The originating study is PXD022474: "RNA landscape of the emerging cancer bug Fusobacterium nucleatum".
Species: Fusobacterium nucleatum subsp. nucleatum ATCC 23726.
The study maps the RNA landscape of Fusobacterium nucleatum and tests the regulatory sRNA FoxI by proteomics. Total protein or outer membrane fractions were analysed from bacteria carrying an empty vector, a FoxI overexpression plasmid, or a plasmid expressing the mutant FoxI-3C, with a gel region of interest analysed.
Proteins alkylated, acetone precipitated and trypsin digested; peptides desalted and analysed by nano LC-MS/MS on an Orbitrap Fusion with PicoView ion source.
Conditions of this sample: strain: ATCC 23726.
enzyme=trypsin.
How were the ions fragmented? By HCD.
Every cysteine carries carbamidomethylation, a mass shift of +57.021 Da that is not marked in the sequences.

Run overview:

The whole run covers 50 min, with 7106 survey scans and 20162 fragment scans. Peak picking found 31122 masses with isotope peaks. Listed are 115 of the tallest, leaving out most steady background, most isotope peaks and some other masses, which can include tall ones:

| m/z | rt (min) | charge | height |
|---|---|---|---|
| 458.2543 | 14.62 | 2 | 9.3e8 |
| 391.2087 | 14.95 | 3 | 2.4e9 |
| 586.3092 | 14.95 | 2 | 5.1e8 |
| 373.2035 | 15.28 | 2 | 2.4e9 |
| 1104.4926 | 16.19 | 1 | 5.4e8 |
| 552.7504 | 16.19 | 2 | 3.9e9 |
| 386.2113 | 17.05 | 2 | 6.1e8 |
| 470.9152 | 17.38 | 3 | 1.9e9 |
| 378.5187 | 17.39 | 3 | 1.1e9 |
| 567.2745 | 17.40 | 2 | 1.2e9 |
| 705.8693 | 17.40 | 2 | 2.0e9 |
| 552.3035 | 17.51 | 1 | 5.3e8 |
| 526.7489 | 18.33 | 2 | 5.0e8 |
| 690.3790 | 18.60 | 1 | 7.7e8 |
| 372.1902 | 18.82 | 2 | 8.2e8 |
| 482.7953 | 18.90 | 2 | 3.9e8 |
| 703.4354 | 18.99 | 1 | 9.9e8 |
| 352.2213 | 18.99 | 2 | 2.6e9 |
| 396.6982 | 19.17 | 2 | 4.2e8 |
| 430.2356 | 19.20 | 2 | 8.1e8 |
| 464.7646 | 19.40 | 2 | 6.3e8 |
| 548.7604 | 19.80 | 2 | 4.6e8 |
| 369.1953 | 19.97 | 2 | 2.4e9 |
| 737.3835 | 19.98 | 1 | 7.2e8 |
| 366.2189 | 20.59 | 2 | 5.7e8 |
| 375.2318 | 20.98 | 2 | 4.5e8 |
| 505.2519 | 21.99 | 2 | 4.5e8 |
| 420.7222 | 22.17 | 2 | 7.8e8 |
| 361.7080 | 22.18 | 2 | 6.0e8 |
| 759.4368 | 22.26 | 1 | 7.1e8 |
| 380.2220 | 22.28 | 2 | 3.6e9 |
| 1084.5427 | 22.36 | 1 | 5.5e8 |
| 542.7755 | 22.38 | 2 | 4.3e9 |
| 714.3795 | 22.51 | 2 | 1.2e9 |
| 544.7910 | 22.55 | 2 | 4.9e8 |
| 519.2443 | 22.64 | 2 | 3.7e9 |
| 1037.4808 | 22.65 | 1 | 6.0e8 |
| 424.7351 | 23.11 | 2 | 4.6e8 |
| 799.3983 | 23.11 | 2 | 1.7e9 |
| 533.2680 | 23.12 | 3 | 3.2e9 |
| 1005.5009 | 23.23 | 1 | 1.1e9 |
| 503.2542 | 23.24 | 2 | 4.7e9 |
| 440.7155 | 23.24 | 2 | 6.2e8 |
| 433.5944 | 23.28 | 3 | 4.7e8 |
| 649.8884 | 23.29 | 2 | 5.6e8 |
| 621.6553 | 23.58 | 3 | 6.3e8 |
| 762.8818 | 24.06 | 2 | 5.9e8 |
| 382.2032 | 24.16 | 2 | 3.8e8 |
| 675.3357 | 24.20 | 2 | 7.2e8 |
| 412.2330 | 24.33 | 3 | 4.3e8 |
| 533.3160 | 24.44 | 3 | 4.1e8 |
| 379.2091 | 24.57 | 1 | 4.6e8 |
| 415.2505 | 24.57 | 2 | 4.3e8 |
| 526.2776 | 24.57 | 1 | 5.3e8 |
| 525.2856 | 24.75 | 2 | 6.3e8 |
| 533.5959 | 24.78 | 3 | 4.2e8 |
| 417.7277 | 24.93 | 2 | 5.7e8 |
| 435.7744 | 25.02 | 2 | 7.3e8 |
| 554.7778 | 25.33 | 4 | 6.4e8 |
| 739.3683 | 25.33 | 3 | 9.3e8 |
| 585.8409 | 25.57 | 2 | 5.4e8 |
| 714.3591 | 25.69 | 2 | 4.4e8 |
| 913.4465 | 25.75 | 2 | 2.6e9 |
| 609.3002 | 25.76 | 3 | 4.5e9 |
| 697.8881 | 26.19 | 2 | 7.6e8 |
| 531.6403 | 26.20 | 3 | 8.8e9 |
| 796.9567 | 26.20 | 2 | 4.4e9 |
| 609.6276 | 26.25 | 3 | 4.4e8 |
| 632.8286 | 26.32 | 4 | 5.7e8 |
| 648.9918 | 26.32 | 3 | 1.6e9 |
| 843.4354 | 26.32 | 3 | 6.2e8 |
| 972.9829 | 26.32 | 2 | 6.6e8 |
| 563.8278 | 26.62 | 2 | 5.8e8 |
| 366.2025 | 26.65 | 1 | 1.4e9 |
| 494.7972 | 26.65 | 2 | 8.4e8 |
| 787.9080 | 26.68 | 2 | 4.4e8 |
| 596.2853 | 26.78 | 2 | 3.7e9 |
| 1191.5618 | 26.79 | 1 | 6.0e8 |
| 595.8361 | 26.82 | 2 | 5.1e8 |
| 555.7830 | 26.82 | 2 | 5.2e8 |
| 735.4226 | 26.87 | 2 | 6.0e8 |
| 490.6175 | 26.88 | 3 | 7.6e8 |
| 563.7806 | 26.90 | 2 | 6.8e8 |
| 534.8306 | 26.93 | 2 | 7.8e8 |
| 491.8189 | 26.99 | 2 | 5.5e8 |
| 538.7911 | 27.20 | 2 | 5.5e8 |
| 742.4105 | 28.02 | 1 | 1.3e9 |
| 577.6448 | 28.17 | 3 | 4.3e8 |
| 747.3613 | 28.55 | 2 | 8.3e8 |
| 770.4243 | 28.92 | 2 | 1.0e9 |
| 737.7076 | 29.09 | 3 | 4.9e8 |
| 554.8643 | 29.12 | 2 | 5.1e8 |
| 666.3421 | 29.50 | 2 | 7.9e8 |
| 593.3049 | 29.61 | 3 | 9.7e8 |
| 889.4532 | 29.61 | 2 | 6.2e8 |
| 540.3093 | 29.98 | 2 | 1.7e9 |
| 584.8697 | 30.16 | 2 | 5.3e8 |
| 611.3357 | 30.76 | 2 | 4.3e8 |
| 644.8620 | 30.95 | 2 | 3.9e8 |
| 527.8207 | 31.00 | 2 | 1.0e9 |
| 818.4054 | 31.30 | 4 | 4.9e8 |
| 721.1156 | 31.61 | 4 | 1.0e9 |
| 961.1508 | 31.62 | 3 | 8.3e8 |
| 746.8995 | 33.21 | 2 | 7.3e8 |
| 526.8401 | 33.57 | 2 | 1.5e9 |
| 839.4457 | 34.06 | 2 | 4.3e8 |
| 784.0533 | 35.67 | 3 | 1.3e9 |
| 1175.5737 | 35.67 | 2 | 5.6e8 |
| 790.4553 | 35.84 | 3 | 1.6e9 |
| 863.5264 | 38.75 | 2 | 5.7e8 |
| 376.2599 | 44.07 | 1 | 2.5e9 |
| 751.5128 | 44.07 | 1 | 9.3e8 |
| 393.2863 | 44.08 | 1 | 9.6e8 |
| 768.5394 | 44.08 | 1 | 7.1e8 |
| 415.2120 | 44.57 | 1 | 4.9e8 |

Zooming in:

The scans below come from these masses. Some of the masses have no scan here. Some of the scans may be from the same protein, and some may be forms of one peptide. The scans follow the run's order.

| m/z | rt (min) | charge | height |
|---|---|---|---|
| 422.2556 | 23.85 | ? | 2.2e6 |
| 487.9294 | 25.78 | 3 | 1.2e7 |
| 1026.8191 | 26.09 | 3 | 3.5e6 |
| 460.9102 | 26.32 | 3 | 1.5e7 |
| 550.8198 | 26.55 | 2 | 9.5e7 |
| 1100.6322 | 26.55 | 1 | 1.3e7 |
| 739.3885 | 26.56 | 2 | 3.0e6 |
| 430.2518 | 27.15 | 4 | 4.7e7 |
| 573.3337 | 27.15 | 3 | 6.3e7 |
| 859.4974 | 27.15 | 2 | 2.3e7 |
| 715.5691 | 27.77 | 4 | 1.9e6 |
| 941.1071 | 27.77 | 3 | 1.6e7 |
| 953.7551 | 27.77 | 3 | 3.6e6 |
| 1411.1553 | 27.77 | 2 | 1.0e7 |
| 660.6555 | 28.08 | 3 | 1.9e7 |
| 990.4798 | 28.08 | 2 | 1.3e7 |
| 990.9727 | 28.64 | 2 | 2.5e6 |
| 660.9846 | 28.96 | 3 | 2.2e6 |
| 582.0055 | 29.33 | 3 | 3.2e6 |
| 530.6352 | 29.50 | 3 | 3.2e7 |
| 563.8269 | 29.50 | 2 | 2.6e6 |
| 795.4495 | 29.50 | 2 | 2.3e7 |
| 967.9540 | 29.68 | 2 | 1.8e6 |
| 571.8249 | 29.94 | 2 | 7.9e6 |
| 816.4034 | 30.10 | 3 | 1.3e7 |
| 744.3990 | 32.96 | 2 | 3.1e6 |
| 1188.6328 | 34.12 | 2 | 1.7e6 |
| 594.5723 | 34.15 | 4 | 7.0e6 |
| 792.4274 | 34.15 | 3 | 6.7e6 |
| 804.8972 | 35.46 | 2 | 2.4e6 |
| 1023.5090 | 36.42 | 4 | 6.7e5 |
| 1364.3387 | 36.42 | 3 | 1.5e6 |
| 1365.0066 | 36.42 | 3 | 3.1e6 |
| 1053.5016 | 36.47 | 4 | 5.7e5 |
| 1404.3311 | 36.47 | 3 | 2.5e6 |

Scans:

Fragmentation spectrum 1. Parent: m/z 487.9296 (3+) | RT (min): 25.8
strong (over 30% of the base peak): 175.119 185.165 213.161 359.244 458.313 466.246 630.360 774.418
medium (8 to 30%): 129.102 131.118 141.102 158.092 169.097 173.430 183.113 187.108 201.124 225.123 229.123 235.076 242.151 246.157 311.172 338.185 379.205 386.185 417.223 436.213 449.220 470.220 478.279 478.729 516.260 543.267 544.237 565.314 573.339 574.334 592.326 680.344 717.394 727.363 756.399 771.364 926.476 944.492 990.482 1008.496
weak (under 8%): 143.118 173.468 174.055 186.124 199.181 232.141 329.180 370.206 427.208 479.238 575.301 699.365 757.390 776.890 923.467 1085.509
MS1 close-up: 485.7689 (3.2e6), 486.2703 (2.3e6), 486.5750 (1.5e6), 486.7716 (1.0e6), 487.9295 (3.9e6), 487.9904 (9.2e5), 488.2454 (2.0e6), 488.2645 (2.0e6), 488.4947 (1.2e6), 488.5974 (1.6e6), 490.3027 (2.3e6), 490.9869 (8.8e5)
Explained peaks: 158.092 y1-NH3, 175.119 y1, 185.165 a2, 213.161 b2, 235.076 int(SM(+15.99)), 242.151 int(LQ), 246.157 y2, 359.244 y3, 379.205 y8-NH3++, 458.313 y4, 573.339 y5, 630.360 y6, 717.394 y7, 756.399 y8-H2O, 757.390 y8-NH3, 774.418 y8, 990.482 y10-H2O, 1008.496 y10
First choice: VILQSM(+15.99)GSGDVLAR
Confidence: 0.99

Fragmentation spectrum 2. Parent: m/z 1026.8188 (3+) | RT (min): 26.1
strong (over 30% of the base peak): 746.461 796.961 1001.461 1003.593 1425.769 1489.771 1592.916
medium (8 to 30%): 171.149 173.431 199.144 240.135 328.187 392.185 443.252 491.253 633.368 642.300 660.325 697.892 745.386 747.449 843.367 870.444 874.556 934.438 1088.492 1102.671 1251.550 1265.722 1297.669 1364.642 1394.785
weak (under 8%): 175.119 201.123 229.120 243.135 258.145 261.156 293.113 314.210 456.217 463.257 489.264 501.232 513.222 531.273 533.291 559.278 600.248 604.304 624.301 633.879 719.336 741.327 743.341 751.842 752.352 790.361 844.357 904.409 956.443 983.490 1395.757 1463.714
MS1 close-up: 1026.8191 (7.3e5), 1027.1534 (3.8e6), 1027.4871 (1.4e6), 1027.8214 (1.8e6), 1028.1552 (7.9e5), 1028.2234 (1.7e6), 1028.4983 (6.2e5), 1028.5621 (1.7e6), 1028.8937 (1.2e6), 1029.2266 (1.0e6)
Explained peaks: 240.135 b2-H2O, 258.145 b2, 261.156 y2, 489.264 y4, 501.232 y9++, 559.278 b5, 604.304 y5, 660.325 b6, 719.336 y6, 751.842 b14++, 790.361 y7, 904.409 y8, 1001.461 y9, 1088.492 y10, 1251.550 y11, 1364.642 y12, 1463.714 y13
First choice: EKTEATPETQGSNELVIYSPNADDEVNK
Confidence: 0.99

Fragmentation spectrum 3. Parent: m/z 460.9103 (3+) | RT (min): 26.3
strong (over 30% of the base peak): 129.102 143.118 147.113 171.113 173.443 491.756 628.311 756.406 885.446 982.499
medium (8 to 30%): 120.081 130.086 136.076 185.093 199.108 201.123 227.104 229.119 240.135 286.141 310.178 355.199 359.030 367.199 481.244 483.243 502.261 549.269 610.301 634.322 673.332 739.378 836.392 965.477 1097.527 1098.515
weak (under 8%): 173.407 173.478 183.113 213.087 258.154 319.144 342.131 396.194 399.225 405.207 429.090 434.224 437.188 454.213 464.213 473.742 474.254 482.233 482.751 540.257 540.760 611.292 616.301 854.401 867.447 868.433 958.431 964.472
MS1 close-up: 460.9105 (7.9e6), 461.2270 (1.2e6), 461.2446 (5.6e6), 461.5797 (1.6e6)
Explained peaks: 120.081 Imm-F, 129.102 y1-H2O, 130.086 y1-NH3, 136.076 Imm-Y, 143.118 a2, 147.113 y1, 171.113 b2, 185.093 int(DP-CO), 199.108 int(PE-CO), 201.123 int(LD-CO), 213.087 int(DP), 227.104 int(PE), 229.119 int(LD), 286.141 int(GLD), 310.178 y2, 319.144 int(FNG), 342.131 int(DPE), 355.199 int(PEK), 367.199 y3, 399.225 b4, 434.224 y7-H2O++, 464.213 y4-NH3, 481.244 y4, 482.751 y8-H2O++, 483.243 y8-NH3++, 491.756 y8++, 540.760 y9-NH3++, 549.269 y9++, 628.311 y5, 634.322 y11++, 673.332 int(PEKFNG), 739.378 y6-NH3, 756.406 y6, 867.447 y7-H2O, 885.446 y7, 965.477 y8-NH3, 982.499 y8, 1097.527 y9
First choice: LGLDPEKFNGYK
Confidence: 0.99

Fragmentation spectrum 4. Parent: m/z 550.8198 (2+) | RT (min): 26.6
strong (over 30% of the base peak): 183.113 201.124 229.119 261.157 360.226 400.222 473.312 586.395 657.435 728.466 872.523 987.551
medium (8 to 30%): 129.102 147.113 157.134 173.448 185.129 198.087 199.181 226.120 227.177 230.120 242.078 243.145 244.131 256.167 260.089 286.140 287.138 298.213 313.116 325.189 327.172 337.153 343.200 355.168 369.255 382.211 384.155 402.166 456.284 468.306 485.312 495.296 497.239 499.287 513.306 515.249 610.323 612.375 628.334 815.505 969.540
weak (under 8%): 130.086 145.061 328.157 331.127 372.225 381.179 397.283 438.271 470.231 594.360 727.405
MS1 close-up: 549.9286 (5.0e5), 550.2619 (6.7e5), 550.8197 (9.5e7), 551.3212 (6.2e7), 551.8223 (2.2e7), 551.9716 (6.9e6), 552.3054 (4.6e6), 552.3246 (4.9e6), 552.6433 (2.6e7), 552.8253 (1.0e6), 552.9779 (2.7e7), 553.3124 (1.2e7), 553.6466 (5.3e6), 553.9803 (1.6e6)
Explained peaks: 129.102 y1-H2O, 130.086 y1-NH3, 145.061 int(GS), 147.113 y1, 157.134 int(AL-CO), 185.129 int(AL), 199.181 int(LL-CO), 201.124 a2, 227.177 int(LL), 229.119 b2, 242.078 int(DGS-H2O), 243.145 y2-H2O, 244.131 y2-NH3, 256.167 int(AAL), 260.089 int(DGS), 261.157 y2, 286.140 b3, 287.138 int(GSAA), 298.213 int(ALL), 331.127 int(DGSA), 343.200 y3-NH3, 355.168 b4-H2O, 360.226 y3, 397.283 int(ALLV), 456.284 y4-NH3, 473.312 y4, 497.239 b6-H2O, 515.249 b6, 586.395 y5, 610.323 b7-H2O, 628.334 b7, 657.435 y6, 728.466 y7, 815.505 y8, 872.523 y9, 969.540 y10-H2O, 987.551 y10
First choice: LDGSAALLVNK
Confidence: 0.99

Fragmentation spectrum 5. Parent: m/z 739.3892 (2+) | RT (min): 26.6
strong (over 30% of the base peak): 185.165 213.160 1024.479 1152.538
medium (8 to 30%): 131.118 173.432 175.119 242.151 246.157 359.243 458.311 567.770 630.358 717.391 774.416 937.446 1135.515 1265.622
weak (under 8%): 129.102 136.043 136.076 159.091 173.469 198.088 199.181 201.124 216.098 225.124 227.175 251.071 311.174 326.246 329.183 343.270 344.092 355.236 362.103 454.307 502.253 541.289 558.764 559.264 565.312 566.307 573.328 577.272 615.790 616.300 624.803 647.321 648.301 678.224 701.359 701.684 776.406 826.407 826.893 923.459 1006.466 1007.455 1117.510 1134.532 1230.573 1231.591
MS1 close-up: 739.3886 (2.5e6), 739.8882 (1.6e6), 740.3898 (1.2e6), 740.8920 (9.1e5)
Compared with scan 1, this peptide measures about 16.00 Da heavier. Recurring here: scan 1's b2, y1, y2, y3, y4, y6, y7 and y8. Moved by the same mass: scan 1's y10 to 1024.479.
Explained peaks: 175.119 y1, 185.165 a2, 198.088 int(QS-H2O), 199.181 int(IL-CO), 213.160 b2, 216.098 int(QS), 227.175 int(IL), 242.151 int(LQ), 246.157 y2, 251.071 int(SM(+31.99)), 311.174 int(LQS-H2O), 326.246 b3, 329.183 int(LQS), 355.236 int(ILQ), 359.243 y3, 454.307 b4, 458.311 y4, 567.770 y11-H2O++, 624.803 y12-NH3++, 630.358 y6, 717.391 y7, 774.416 y8, 937.446 y9, 1006.466 y10-H2O, 1007.455 y10-NH3, 1024.479 y10, 1134.532 y11-H2O, 1135.515 y11-NH3, 1152.538 y11, 1265.622 y12
First choice: VILQSM(+31.99)GSGDVLAR
Confidence: 0.90

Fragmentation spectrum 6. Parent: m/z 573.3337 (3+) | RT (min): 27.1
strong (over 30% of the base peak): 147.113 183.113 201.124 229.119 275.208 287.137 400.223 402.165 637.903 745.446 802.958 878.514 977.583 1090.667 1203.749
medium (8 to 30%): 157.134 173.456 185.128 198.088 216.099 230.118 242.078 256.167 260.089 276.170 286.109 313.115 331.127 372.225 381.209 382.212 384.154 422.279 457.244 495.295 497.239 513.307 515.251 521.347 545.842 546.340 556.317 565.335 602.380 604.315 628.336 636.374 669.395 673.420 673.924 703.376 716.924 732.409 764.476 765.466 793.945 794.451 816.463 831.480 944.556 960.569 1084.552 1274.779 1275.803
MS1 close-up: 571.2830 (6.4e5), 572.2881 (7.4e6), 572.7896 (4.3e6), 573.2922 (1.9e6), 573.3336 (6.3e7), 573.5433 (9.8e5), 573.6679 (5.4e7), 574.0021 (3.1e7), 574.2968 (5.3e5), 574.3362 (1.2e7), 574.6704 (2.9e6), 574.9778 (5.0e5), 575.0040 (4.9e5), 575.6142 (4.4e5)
Against scan 4, the neutral mass is about 617.35 Da heavier. Recurring here: that scan's b2, b6, b7 and y1. Moved by the same mass: scan 4's y2 to 878.514 (y7 here), y3 to 977.583 (y8 here), y4 to 1090.667 (y9 here), y5 to 1203.749 (y10 here), y6 to 1274.779 (y11 here).
Explained peaks: 147.113 y1, 157.134 int(AL-CO), 185.128 int(AL), 198.088 int(GSA-H2O), 201.124 a2, 216.099 int(GSA), 229.119 b2, 242.078 int(DGS-H2O), 256.167 int(AAL), 260.089 int(DGS), 275.208 y2, 276.170 int(FK), 287.137 int(GSAA), 331.127 int(DGSA), 422.279 y3, 457.244 int(VNKD), 497.239 b6-H2O, 515.251 b6, 521.347 y4, 545.842 y9++, 546.340 y9++ iso1, 602.380 y10++, 628.336 b7, 636.374 y5, 637.903 y11++, 673.420 y12++, 673.924 y12++ iso1, 716.924 y13++, 745.446 y14++, 764.476 y6, 793.945 y15-H2O++, 794.451 y15-NH3++, 802.958 y15++, 878.514 y7, 960.569 y8-NH3, 977.583 y8, 1090.667 y9, 1203.749 y10, 1274.779 y11
First choice: LDGSAALLVNKDVFKK
Confidence: 0.99

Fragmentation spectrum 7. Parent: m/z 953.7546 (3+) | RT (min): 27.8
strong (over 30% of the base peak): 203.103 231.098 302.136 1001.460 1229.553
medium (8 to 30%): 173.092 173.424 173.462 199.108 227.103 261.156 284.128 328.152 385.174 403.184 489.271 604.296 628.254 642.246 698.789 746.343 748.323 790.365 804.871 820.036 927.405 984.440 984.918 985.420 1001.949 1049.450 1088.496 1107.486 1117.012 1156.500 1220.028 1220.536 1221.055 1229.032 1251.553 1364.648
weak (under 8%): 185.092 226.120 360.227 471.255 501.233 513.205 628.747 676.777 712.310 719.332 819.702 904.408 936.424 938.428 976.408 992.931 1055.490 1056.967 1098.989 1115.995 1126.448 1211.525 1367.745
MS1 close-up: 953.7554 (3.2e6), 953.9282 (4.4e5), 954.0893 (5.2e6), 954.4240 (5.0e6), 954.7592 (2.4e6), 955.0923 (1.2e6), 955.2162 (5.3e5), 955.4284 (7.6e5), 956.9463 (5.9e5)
Against scan 2, the neutral mass is about 219.19 Da lighter. Shared peaks include that scan's y6, y7, y8, y9, y9++, y10, y11 and y12.
Explained peaks: 173.092 int(AT), 185.092 int(SP), 199.108 int(TP), 203.103 a2, 227.103 int(PE), 231.098 b2, 261.156 y2, 284.128 b3-H2O, 302.136 b3, 328.152 int(TPE), 360.227 y3, 385.174 b4-H2O, 403.184 b4, 471.255 y4-H2O, 489.271 y4, 501.233 y9++, 604.296 y5, 712.310 b7-H2O, 719.332 y6, 790.365 y7, 904.408 y8, 984.440 b10-H2O, 985.420 b10-NH3, 992.931 y18-NH3++, 1001.460 y9, 1056.967 y19-NH3++, 1088.496 y10, 1107.486 y20-NH3++, 1115.995 y20++, 1220.028 y22-H2O++, 1220.536 y22-NH3++, 1229.032 y22++, 1251.553 y11, 1364.648 y12
First choice: TEATPETQGSNELVIYSPNADDEVNK with a calcium ion in place of two protons (+37.947 Da) (unlocalised)
Confidence: 0.90

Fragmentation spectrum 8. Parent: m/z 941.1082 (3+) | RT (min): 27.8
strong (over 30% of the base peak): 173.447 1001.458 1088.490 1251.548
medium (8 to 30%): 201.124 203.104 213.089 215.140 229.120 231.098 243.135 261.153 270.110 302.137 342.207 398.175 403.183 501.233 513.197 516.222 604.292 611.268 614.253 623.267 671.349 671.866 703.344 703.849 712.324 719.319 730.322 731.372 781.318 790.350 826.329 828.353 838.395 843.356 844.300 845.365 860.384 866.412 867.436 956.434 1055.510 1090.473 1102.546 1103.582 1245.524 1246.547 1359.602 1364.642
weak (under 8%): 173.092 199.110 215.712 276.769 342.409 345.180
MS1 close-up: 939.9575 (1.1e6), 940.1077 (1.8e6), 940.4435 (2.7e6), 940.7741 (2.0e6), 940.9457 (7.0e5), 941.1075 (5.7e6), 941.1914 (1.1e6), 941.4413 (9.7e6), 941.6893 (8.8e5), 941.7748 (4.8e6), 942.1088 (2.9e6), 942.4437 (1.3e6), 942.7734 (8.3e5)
Compared with scan 7, the neutral mass is about 37.94 Da lighter. Shared peaks include scan 7's y5, y6, y7, y9, y9++, y10, y11 and y12.
Explained peaks: 173.092 int(AT), 201.124 int(EV-CO), 203.104 a2, 213.089 b2-H2O, 215.140 int(EL-CO), 229.120 int(EV), 231.098 b2, 243.135 int(EL), 261.153 y2, 302.137 b3, 403.183 b4, 501.233 y9++, 513.197 int(PNADD), 604.292 y5, 611.268 b6-H2O, 712.324 b7-H2O, 719.319 y6, 730.322 b7, 790.350 y7, 1001.458 y9, 1088.490 y10, 1245.524 b12, 1251.548 y11, 1364.642 y12
First choice: TEATPETQGSNELVIYSPNADDEVNK
Confidence: 0.99

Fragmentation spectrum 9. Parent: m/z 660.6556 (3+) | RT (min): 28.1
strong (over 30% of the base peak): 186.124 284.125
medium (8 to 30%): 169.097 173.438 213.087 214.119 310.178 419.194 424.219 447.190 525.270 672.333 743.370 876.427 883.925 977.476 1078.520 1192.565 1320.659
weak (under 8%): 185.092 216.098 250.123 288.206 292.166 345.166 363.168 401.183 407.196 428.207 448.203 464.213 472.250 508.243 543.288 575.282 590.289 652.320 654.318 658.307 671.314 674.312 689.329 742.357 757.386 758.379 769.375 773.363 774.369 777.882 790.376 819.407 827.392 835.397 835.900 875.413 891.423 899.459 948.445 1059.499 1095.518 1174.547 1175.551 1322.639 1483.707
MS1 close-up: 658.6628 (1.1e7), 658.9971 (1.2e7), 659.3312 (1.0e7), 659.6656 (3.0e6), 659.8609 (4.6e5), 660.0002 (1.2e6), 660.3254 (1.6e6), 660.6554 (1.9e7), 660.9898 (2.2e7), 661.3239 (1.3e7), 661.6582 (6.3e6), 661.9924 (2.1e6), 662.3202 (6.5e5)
Explained peaks: 185.092 int(PD-CO), 186.124 a2, 213.087 int(PD), 214.119 b2, 216.098 int(NT), 284.125 int(PDA), 292.166 y2-H2O, 310.178 y2, 363.168 int(FTN), 407.196 y3-NH3, 424.219 y3, 447.190 int(PDAY), 508.243 y4-NH3, 525.270 y4, 575.282 int(PDAYK), 652.320 y11-NH3++, 654.318 y5-H2O, 672.333 y5, 689.329 int(PDAYKN), 742.357 y12++, 769.375 y13-NH3++, 777.882 y13++, 819.407 y6, 827.392 b15-NH3++, 835.397 y14++, 835.900 b15++, 875.413 y15-NH3++, 876.427 y7, 883.925 y15++, 977.476 y8, 1078.520 y9, 1174.547 y10-H2O, 1175.551 y10-NH3, 1192.565 y10, 1320.659 y11, 1483.707 y12
First choice: NVPDAYKNTTGFFTNYK
Confidence: 0.99

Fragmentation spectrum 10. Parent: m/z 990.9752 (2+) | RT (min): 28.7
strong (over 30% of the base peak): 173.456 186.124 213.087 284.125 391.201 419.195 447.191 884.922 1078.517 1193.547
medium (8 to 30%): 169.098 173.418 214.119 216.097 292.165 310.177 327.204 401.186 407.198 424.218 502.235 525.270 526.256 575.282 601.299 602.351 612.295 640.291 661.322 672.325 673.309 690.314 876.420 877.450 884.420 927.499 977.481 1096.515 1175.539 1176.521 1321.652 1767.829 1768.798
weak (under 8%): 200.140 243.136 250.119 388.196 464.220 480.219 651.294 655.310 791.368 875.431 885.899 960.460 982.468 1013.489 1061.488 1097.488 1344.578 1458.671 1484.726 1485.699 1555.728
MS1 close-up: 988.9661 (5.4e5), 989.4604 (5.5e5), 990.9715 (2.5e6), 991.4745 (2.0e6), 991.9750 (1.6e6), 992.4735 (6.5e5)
Against scan 9, this peptide measures about 0.99 Da heavier. The peaks in common include scan 9's b2, y2, y3, y4, y5, y7, y8 and y9. Moved by the same mass, divided by the ion's charge: scan 9's y10 to 1193.547, y11 to 1321.652, y12 to 1484.726, y15++ to 884.420.
Explained peaks: 186.124 a2, 213.087 int(PD), 214.119 b2, 216.097 int(TN), 284.125 int(PDA), 292.165 y2-H2O, 310.177 y2, 407.198 y3-NH3, 424.218 y3, 447.191 int(PDAY), 525.270 y4, 575.282 int(PDAYK), 655.310 b12++, 661.322 y11++, 672.325 y5, 690.314 int(PDAYKN(+0.98)), 876.420 y7, 884.420 y15++, 884.922 y15++ iso1, 960.460 y8-NH3, 977.481 y8, 982.468 prec-NH3++, 1061.488 y9-NH3, 1078.517 y9, 1175.539 y10-H2O, 1176.521 y10-NH3, 1193.547 y10, 1321.652 y11, 1484.726 y12, 1555.728 y13, 1767.829 y15
First choice: NVPDAYKN(+0.98)TTGFFTNYK
Confidence: 0.99

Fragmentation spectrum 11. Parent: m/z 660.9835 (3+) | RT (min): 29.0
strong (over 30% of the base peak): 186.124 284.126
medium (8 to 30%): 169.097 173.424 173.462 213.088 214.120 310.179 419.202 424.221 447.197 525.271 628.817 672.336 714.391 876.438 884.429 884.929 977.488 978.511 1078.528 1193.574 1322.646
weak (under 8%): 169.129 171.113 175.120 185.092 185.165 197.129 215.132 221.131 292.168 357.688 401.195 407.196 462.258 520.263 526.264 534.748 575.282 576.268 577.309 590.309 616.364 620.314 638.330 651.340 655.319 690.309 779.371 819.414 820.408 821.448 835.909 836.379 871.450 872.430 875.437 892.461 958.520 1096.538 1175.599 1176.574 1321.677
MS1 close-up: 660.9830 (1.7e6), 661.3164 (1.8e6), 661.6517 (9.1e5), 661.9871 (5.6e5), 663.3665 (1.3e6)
The same neutral mass as scan 10, in a different charge state and at about the same time. Shared peaks include that scan's y3, y4, y5, y7, y8, y9, y11 and y15++.
Explained peaks: 185.092 int(PD-CO), 186.124 a2, 197.129 int(VP), 213.088 int(PD), 214.120 b2, 284.126 int(PDA), 292.168 y2-H2O, 310.179 y2, 401.195 y6-H2O++, 407.196 y3-NH3, 424.221 y3, 525.271 y4, 655.319 b12++, 672.336 y5, 779.371 b14++, 819.414 y6, 835.909 y14++, 836.379 b15++, 876.438 y7, 884.429 y15++, 884.929 y15++ iso1, 977.488 y8, 1078.528 y9, 1193.574 y10, 1321.677 y11
First choice: NVPDAYKN(+0.98)TTGFFTNYK
Confidence: 0.98

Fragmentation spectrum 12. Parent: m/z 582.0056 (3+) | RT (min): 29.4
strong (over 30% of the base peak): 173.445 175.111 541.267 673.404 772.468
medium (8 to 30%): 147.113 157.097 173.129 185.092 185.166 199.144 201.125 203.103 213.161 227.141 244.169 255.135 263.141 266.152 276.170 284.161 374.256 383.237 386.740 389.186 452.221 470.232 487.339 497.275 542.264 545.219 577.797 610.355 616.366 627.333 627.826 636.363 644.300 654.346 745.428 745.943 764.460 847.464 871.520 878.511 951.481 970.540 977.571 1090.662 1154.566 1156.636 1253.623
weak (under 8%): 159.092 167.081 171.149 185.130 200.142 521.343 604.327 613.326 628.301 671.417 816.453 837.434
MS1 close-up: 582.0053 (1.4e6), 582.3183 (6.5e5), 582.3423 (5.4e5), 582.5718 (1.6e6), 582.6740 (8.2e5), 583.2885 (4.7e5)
Against scan 6, this peptide measures about 26.02 Da heavier. Shared peaks include scan 6's y4, y5, y6, y7, y8, y9, y12++ and y14++. Moved by the same mass: scan 6's b2 to 255.135, b6 to 541.267, b7 to 654.346.
Explained peaks: 147.113 y1, 227.141 a2, 255.135 b2, 284.161 a3, 452.221 b5-H2O, 470.232 b5, 521.343 y4, 541.267 b6, 636.363 y5, 654.346 b7, 673.404 y12++, 745.428 y14++, 764.460 y6, 878.511 y7, 977.571 y8, 1090.662 y9
First choice: (+26.02)-LDGSAALLVNKDVFKK
Confidence: 0.90

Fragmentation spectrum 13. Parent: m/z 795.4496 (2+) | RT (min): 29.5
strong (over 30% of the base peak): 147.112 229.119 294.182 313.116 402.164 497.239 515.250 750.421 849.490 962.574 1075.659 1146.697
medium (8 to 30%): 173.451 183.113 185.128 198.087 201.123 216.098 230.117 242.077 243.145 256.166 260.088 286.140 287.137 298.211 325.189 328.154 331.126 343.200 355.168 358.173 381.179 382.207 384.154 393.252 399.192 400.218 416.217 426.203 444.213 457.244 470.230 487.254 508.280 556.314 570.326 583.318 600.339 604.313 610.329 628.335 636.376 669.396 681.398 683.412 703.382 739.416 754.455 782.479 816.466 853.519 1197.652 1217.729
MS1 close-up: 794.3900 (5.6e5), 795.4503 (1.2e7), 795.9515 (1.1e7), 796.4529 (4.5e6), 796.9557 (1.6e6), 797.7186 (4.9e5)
Against scan 6, this peptide measures about 128.09 Da lighter. The peaks in common include that scan's b2, b6, b7 and y1. Shifted by that mass: scan 6's y3 to 294.182 (y2 here), y4 to 393.252 (y3 here), y5 to 508.280 (y4 here), y6 to 636.376 (y5 here), y7 to 750.421 (y6 here).
Explained peaks: 147.112 y1, 185.128 int(AL), 198.087 int(GSA-H2O), 201.123 a2, 216.098 int(GSA), 229.119 b2, 230.117 int(SAA), 242.077 int(DGS-H2O), 243.145 int(NK), 256.166 int(AAL), 260.088 int(DGS), 286.140 b3, 287.137 int(GSAA), 294.182 y2, 331.126 int(DGSA), 343.200 int(KDV), 358.173 int(NKD), 393.252 y3, 416.217 a5, 426.203 b5-H2O, 444.213 b5, 457.244 int(VNKD), 487.254 a6, 497.239 b6-H2O, 508.280 y4, 515.250 b6, 600.339 a7, 610.329 b7-H2O, 628.335 b7, 636.376 y5, 681.398 y13++, 750.421 y6, 849.490 y7, 962.574 y8, 1075.659 y9, 1146.697 y10, 1197.652 b12, 1217.729 y11
First choice: LDGSAALLVNKDVFK
Confidence: 0.99

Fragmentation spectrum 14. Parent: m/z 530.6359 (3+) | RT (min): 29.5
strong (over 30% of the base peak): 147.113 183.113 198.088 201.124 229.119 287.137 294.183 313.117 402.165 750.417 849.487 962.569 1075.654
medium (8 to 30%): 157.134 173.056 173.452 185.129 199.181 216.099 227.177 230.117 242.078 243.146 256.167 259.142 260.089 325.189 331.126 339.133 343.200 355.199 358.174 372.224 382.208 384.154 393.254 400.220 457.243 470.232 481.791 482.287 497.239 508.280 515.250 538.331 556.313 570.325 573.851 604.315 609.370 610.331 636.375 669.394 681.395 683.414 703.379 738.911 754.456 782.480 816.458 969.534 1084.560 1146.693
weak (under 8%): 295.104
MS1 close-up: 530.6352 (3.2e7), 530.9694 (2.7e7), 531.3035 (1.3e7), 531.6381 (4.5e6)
The same neutral mass as scan 13, at another charge and at about the same time. Shared peaks include scan 13's y4, y5, y6, y7, y8, y9, y10 and y13++.
Explained peaks: 147.113 y1, 157.134 int(AL-CO), 173.056 int(DG), 185.129 int(AL), 198.088 int(GSA-H2O), 199.181 int(LL-CO), 201.124 a2, 216.099 int(GSA), 227.177 int(LL), 229.119 b2, 230.117 int(SAA), 242.078 int(DGS-H2O), 243.146 int(NK), 256.167 int(AAL), 260.089 int(DGS), 287.137 int(GSAA), 294.183 y2, 331.126 int(DGSA), 343.200 int(KDV), 358.174 int(NKD), 393.254 y3, 457.243 int(VNKD), 481.791 y8++, 497.239 b6-H2O, 508.280 y4, 515.250 b6, 538.331 y9++, 573.851 y10++, 609.370 y11++, 610.331 b7-H2O, 636.375 y5, 681.395 y13++, 738.911 y14++, 750.417 y6, 849.487 y7, 962.569 y8, 1075.654 y9, 1146.693 y10
First choice: LDGSAALLVNKDVFK
Confidence: 0.99

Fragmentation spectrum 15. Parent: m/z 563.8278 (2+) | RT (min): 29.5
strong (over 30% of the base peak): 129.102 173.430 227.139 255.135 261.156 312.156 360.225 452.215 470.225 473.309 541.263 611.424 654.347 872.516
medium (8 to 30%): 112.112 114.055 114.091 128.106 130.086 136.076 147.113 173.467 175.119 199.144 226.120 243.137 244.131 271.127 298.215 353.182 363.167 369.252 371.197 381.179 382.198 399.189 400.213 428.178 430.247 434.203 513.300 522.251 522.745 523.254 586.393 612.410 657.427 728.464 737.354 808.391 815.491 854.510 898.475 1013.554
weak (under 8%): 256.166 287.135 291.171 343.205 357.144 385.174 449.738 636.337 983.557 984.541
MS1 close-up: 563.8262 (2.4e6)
Compared with scan 4, the neutral mass is about 26.02 Da heavier. Recurring here: that scan's y1, y2, y3, y4, y5, y6, y7 and y9. Shifted by that mass: scan 4's b2 to 255.135, b3 to 312.156, b6 to 541.263, b7 to 654.347.
Explained peaks: 112.112 a1, 129.102 y1-H2O, 130.086 y1-NH3, 147.113 y1, 227.139 a2, 244.131 y2-NH3, 255.135 b2, 256.166 int(AAL), 261.156 y2, 287.135 int(GSAA), 298.215 int(ALL), 312.156 b3, 360.225 y3, 369.252 int(AALL), 381.179 b4-H2O, 399.189 b4, 452.215 b5-H2O, 470.225 b5, 473.309 y4, 523.254 b6-H2O, 541.263 b6, 586.393 y5, 636.337 b7-H2O, 654.347 b7, 657.427 y6, 728.464 y7, 854.510 y9-H2O, 872.516 y9
First choice: (+26.02)-LDGSAALLVNK
Confidence: 0.90

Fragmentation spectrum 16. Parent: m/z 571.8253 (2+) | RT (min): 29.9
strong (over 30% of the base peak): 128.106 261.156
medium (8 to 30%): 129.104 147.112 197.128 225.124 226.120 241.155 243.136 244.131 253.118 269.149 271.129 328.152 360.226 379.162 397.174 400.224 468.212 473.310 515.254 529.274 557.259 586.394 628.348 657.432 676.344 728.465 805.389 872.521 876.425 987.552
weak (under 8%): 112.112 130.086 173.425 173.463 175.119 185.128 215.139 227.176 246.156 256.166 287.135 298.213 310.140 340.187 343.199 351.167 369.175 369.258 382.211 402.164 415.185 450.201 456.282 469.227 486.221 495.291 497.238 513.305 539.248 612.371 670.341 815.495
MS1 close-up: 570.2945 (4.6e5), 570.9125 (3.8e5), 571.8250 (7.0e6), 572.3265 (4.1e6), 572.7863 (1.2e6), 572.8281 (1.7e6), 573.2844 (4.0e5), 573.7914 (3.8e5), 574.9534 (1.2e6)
Compared with scan 4, the neutral mass is about 42.01 Da heavier. Shared peaks include scan 4's y3, y4, y5, y6, y7, y8, y9 and y10. Moved by the same mass: that scan's b2 to 271.129, b3 to 328.152, b6 to 557.259, b7 to 670.341.
Explained peaks: 128.106 a1, 129.104 y1-H2O, 130.086 y1-NH3, 147.112 y1, 185.128 int(AL), 227.176 int(LL), 243.136 a2, 244.131 y2-NH3, 253.118 b2-H2O, 256.166 int(AAL), 261.156 y2, 271.129 b2, 287.135 int(GSAA), 298.213 int(ALL), 310.140 b3-H2O, 328.152 b3, 343.199 y3-NH3, 360.226 y3, 397.174 b4-H2O, 415.185 b4, 456.282 y4-NH3, 468.212 b5-H2O, 473.310 y4, 486.221 b5, 539.248 b6-H2O, 557.259 b6, 586.394 y5, 657.432 y6, 670.341 b7, 728.465 y7, 815.495 y8, 872.521 y9, 987.552 y10
First choice: (+42.01)-LDGSAALLVNK
Confidence: 0.90

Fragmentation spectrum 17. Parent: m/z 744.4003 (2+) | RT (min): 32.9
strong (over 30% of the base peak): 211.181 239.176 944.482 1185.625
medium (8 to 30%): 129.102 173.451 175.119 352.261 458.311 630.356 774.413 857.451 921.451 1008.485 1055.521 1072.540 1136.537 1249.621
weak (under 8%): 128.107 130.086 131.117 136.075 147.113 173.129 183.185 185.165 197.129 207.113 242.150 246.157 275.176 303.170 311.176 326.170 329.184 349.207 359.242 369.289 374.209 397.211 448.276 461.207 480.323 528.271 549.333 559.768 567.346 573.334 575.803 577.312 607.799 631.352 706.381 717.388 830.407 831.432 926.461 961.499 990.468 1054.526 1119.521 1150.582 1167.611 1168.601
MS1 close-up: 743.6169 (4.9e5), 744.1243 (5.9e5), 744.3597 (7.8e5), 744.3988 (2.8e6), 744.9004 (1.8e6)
Against scan 1, the neutral mass is about 26.02 Da heavier. Recurring here: that scan's y2, y3, y4, y5, y6, y7, y8 and y10. Shifted by that mass: that scan's b2 to 239.176.
Explained peaks: 175.119 y1, 211.181 a2, 239.176 b2, 242.150 int(LQ), 246.157 y2, 329.184 int(LQS), 352.261 b3, 359.242 y3, 458.311 y4, 480.323 b4, 549.333 b5-H2O, 559.768 y11-H2O++, 567.346 b5, 573.334 y5, 630.356 y6, 717.388 y7, 774.413 y8, 857.451 y9-CH4SO, 921.451 y9, 944.482 y10-CH4SO, 990.468 y10-H2O, 1008.485 y10, 1072.540 y11-CH4SO, 1119.521 y11-NH3, 1136.537 y11, 1185.625 y12-CH4SO, 1249.621 y12
First choice: (+26.02)-VILQSM(+15.99)GSGDVLAR
Confidence: 0.85

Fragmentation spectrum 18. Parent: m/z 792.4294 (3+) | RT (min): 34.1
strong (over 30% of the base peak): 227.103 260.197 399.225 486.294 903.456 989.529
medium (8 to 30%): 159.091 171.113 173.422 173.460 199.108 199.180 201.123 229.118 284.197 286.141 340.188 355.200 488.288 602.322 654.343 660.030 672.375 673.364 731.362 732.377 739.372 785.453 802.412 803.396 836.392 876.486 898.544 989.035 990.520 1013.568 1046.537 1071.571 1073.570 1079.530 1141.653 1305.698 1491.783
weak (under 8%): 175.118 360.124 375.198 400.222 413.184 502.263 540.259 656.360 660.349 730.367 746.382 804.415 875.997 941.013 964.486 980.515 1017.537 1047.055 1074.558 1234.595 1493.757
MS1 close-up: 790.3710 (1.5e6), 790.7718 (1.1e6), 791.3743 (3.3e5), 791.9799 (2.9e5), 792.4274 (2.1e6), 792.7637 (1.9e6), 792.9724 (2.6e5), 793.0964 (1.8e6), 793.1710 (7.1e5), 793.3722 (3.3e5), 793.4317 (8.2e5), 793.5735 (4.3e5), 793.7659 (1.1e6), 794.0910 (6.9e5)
Against scan 3, the neutral mass is about 994.56 Da heavier. Recurring here: that scan's b2 and b4. Moved by the same mass, divided by the ion's charge: scan 3's y1 to 1141.653 (y9 here), y8++ to 989.035 (y16++ here), y9++ to 1046.537 (y17++ here).
Explained peaks: 159.091 Imm-W, 171.113 b2, 199.108 int(PE-CO), 201.123 int(LD-CO), 227.103 int(PE), 229.118 int(LD), 260.197 y2, 284.197 b3, 286.141 int(GLD), 340.188 int(PEL), 355.200 int(PEK), 399.225 b4, 413.184 int(WPE), 486.294 y4, 502.263 int(PEKF), 672.375 y5, 730.367 b13-H2O++, 739.372 b13++, 785.453 y6, 875.997 y14++, 898.544 y7, 980.515 y16-NH3++, 989.035 y16++, 989.529 y16++ iso1, 1013.568 y8, 1046.537 y17++, 1141.653 y9, 1234.595 b11
First choice: LGLDPEKFNGYKDLLWPELK
Confidence: 0.99

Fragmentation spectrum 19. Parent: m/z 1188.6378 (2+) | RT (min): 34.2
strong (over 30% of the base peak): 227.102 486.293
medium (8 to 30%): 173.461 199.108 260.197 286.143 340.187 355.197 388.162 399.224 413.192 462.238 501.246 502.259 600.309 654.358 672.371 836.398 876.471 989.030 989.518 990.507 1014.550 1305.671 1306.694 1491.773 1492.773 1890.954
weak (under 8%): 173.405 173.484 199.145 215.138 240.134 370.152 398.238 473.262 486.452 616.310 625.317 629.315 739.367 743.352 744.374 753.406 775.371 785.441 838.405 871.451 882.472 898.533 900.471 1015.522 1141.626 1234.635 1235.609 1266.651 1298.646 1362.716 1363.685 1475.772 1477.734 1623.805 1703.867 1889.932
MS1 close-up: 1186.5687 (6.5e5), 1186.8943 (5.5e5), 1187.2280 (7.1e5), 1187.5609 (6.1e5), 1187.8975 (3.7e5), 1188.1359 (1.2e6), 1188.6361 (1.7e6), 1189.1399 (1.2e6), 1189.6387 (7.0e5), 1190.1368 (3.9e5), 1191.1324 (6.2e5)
Explained peaks: 260.197 y2, 340.187 int(PEL), 355.197 int(PEK), 399.224 b4, 486.293 y4, 616.310 int(PEKFN), 625.317 b6, 654.358 y5-H2O, 672.371 y5, 739.367 b13++, 753.406 b7, 785.441 y6, 882.472 b8-H2O, 898.533 y7, 900.471 b8, 989.030 y16++, 1234.635 b11, 1362.716 b12, 1475.772 y12, 1477.734 b13, 1703.867 b15
First choice: LGLDPEKFNGYKDLLWPELK picked at isotope +1
Confidence: 0.95

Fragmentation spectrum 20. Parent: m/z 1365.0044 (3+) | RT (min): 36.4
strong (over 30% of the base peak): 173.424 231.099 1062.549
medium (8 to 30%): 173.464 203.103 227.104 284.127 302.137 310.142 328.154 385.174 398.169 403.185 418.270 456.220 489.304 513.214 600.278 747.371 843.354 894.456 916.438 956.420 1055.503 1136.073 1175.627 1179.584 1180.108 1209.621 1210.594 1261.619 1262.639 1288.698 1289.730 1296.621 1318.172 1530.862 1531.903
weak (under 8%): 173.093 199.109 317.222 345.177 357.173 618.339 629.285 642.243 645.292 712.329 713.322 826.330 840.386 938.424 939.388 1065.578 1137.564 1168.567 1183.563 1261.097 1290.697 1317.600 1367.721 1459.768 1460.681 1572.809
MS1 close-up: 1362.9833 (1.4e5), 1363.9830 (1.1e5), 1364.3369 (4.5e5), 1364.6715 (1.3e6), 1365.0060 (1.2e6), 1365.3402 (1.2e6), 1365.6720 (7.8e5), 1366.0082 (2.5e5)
Explained peaks: 173.093 int(AT), 199.109 int(TP), 203.103 a2, 227.104 int(PE), 231.099 b2, 284.127 b3-H2O, 302.137 b3, 310.142 int(TPE-H2O), 317.222 y3, 328.154 int(TPE), 385.174 b4-H2O, 403.185 b4, 418.270 y4, 489.304 y5, 618.339 y6, 629.285 b6, 645.292 int(PAFEEA), 712.329 b7-H2O, 840.386 b8-H2O, 894.456 y8, 1062.549 y10, 1175.627 y11, 1180.108 y22++, 1261.619 y23++, 1288.698 y12, 1318.172 y24++, 1367.721 y25++, 1530.862 y14
First choice: TEATPETQGSNELVIYSPN(+0.98)ADDEVNKIIPAFEEATGIK picked at isotope +1
Confidence: 0.50
Close rivals: TEATPETQGSNELVIYSPNADDEVNKIIPAFEEATGIK picked at isotope +2 - 0.20; TEATPETQGSN(+0.98)ELVIYSPNADDEVNKIIPAFEEATGIK picked at isotope +1 - 0.10
A deamidated peptide is hard to tell from a heavier isotope of the unmodified one.

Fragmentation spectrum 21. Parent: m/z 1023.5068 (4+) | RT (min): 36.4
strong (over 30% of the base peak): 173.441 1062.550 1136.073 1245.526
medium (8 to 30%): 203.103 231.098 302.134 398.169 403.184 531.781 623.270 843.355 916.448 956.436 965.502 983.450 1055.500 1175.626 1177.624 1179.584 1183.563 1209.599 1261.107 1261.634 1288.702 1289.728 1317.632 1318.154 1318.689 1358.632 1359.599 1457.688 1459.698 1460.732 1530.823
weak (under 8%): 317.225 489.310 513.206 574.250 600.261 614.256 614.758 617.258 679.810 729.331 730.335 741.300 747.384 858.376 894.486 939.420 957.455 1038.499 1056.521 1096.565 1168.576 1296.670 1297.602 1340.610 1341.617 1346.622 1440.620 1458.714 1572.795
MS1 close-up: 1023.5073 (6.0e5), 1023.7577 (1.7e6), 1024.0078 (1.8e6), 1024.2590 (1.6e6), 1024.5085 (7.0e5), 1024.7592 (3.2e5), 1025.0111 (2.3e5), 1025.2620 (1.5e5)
Relative to scan 8, this peptide measures about 1269.70 Da heavier. The peaks in common include scan 8's b2, b3, b4, b7 and b12. Shifted by that mass, divided by the ion's charge: scan 8's y2 to 1530.823 (y14 here), y9++ to 1136.073 (y21++ here).
Explained peaks: 203.103 a2, 231.098 b2, 302.134 b3, 398.169 int(PNAD), 403.184 b4, 489.310 y5, 531.781 y10++, 574.250 int(PAFEE), 600.261 int(PETQGS), 730.335 b7, 747.384 y7, 858.376 b8, 965.502 y9, 1062.550 y10, 1136.073 y21++, 1175.626 y11, 1179.584 y22++, 1245.526 b12, 1261.107 y23++, 1288.702 y12, 1340.610 b13-H2O, 1341.617 b13-H2O iso1, 1358.632 b13, 1457.688 b14, 1458.714 b27++, 1530.823 y14
First choice: TEATPETQGSNELVIYSPNADDEVNKIIPAFEEATGIK
Confidence: 0.90

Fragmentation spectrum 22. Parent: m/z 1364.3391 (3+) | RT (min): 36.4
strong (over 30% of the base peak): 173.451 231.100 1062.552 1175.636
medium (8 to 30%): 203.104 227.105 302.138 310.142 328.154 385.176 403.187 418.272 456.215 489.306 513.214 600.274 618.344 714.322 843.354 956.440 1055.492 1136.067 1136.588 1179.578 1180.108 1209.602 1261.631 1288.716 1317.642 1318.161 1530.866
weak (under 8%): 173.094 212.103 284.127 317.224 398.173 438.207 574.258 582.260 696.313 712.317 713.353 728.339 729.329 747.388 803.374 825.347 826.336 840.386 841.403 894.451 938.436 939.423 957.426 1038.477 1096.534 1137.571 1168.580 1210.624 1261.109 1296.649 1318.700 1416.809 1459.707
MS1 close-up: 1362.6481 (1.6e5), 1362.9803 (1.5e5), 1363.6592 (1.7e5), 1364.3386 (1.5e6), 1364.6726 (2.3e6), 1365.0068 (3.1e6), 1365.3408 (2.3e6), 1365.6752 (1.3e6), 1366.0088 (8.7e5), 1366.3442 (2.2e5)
Same neutral mass as scan 21, at another charge and at about the same time. Shared peaks include that scan's y5, y7, y10, y11, y12, y21++, y22++ and y23++.
Explained peaks: 173.094 int(AT), 203.104 a2, 212.103 int(PN), 227.105 int(PE), 231.100 b2, 284.127 b3-H2O, 302.138 b3, 310.142 int(TPE-H2O), 317.224 y3, 328.154 int(TPE), 385.176 b4-H2O, 403.187 b4, 418.272 y4, 489.306 y5, 574.258 int(PAFEE), 618.344 y6, 712.317 b7-H2O, 747.388 y7, 840.386 b8-H2O, 894.451 y8, 1062.552 y10, 1136.067 y21++, 1175.636 y11, 1179.578 y22++, 1261.109 y23++, 1288.716 y12, 1416.809 y13, 1530.866 y14
First choice: TEATPETQGSNELVIYSPNADDEVNKIIPAFEEATGIK
Confidence: 0.90

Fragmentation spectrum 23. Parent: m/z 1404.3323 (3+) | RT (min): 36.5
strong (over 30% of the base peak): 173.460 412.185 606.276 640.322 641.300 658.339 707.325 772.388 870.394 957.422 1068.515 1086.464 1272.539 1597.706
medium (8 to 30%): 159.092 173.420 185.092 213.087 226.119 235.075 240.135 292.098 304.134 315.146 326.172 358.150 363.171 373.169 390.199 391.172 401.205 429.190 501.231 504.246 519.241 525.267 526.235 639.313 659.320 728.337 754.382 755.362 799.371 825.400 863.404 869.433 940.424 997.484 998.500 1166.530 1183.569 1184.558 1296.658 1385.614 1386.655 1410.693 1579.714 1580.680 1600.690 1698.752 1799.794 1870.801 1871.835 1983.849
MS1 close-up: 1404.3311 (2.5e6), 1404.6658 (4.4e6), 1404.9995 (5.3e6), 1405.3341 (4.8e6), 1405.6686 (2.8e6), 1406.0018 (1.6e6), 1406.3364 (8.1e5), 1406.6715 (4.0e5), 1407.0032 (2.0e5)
Explained peaks: 159.092 Imm-W, 185.092 int(PD-CO), 213.087 int(PD), 226.119 int(PQ), 235.075 int(SM(+15.99)), 292.098 int(SM(+15.99)G), 304.134 int(M(+15.99)GV), 315.146 int(WGA), 326.172 int(PDL), 358.150 int(NWG), 373.169 y3-NH3, 390.199 y3, 401.205 b4, 412.185 int(PQAD), 429.190 int(NWGA), 501.231 y4-H2O, 519.241 y4, 525.267 int(PQADI), 606.276 y5, 639.313 int(PQADIN), 640.322 b6-H2O, 658.339 b6, 707.325 y6, 754.382 b7-H2O, 755.362 b7-NH3, 772.388 b7, 869.433 b8, 870.394 y7, 957.422 y8, 997.484 b9, 1068.515 b10, 1086.464 y9, 1166.530 b11-NH3, 1183.569 b11, 1272.539 y10, 1296.658 b12, 1385.614 y11, 1410.693 b13, 1579.714 b14-NH3, 1580.680 y13-NH3, 1597.706 y13, 1698.752 y14, 1799.794 y15, 1870.801 y16
First choice: ISAEKENPQADINWGAISM(+15.99)GVLATTPDLWESYTSENEK
Confidence: 0.98

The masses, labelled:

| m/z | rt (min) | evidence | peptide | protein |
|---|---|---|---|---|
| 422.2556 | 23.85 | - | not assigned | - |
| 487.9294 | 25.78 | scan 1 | VILQSM(+15.99)GSGDVLAR | ABC transporter, solute-binding protein (D5RBX4) |
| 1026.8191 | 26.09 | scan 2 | EKTEATPETQGSNELVIYSPNADDEVNK | ABC transporter, solute-binding protein (D5RBX4) |
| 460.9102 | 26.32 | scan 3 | LGLDPEKFNGYK | ABC transporter, solute-binding protein (D5RBX4) |
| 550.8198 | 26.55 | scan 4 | LDGSAALLVNK | ABC transporter, solute-binding protein (D5RBX4) |
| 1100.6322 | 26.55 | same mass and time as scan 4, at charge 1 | LDGSAALLVNK | ABC transporter, solute-binding protein (D5RBX4) |
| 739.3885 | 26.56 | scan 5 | VILQSM(+31.99)GSGDVLAR | ABC transporter, solute-binding protein (D5RBX4) |
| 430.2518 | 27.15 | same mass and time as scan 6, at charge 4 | LDGSAALLVNKDVFKK | ABC transporter, solute-binding protein (D5RBX4) |
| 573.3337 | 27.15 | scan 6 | LDGSAALLVNKDVFKK | ABC transporter, solute-binding protein (D5RBX4) |
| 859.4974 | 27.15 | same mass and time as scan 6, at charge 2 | LDGSAALLVNKDVFKK | ABC transporter, solute-binding protein (D5RBX4) |
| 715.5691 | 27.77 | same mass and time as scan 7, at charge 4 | TEATPETQGSNELVIYSPNADDEVNK with a calcium ion in place of two protons (+37.947 Da); the site is not settled | ABC transporter, solute-binding protein (D5RBX4) |
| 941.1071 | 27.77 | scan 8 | TEATPETQGSNELVIYSPNADDEVNK | ABC transporter, solute-binding protein (D5RBX4) |
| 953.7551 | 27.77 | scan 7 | TEATPETQGSNELVIYSPNADDEVNK and a calcium ion in place of two protons (+37.947 Da), position not fixed by the fragments | ABC transporter, solute-binding protein (D5RBX4) |
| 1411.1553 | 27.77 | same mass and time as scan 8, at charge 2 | TEATPETQGSNELVIYSPNADDEVNK | ABC transporter, solute-binding protein (D5RBX4) |
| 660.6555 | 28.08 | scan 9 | NVPDAYKNTTGFFTNYK | ABC transporter, solute-binding protein (D5RBX4) |
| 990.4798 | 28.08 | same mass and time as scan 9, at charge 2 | NVPDAYKNTTGFFTNYK | ABC transporter, solute-binding protein (D5RBX4) |
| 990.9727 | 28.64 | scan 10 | NVPDAYKN(+0.98)TTGFFTNYK | ABC transporter, solute-binding protein (D5RBX4) |
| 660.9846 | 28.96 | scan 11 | NVPDAYKN(+0.98)TTGFFTNYK | ABC transporter, solute-binding protein (D5RBX4) |
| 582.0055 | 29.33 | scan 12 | (+26.02)-LDGSAALLVNKDVFKK | ABC transporter, solute-binding protein (D5RBX4) |
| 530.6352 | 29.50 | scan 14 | LDGSAALLVNKDVFK | ABC transporter, solute-binding protein (D5RBX4) |
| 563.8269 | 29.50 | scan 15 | (+26.02)-LDGSAALLVNK | ABC transporter, solute-binding protein (D5RBX4) |
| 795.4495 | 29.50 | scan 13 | LDGSAALLVNKDVFK | ABC transporter, solute-binding protein (D5RBX4) |
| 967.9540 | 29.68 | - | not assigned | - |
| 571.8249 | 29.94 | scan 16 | (+42.01)-LDGSAALLVNK | ABC transporter, solute-binding protein (D5RBX4) |
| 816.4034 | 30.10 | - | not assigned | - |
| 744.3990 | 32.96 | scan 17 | (+26.02)-VILQSM(+15.99)GSGDVLAR | ABC transporter, solute-binding protein (D5RBX4) |
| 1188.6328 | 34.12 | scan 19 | LGLDPEKFNGYKDLLWPELK picked at isotope +1 | ABC transporter, solute-binding protein (D5RBX4) |
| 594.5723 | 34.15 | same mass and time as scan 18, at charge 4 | LGLDPEKFNGYKDLLWPELK | ABC transporter, solute-binding protein (D5RBX4) |
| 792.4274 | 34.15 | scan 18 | LGLDPEKFNGYKDLLWPELK | ABC transporter, solute-binding protein (D5RBX4) |
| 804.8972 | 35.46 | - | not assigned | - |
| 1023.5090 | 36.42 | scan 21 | TEATPETQGSNELVIYSPNADDEVNKIIPAFEEATGIK | ABC transporter, solute-binding protein (D5RBX4) |
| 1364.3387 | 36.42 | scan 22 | TEATPETQGSNELVIYSPNADDEVNKIIPAFEEATGIK | ABC transporter, solute-binding protein (D5RBX4) |
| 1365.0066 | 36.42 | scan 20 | TEATPETQGSNELVIYSPN(+0.98)ADDEVNKIIPAFEEATGIK picked at isotope +1 (uncertain) | ABC transporter, solute-binding protein (D5RBX4) |
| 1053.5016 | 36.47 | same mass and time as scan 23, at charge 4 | ISAEKENPQADINWGAISM(+15.99)GVLATTPDLWESYTSENEK | ABC transporter, solute-binding protein (D5RBX4) |
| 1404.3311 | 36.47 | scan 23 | ISAEKENPQADINWGAISM(+15.99)GVLATTPDLWESYTSENEK | ABC transporter, solute-binding protein (D5RBX4) |

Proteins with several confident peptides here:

- Scans 1, 2, 3, 4, 5, 6, 7, 8, 9, 10, 11, 12, 13, 14, 15, 16, 17, 18, 19, 20, 21, 22 and 23: 11 peptides of ABC transporter, solute-binding protein (HMPREF0397_0709, D5RBX4). These scans cover residues 26-170 of its 352 residues.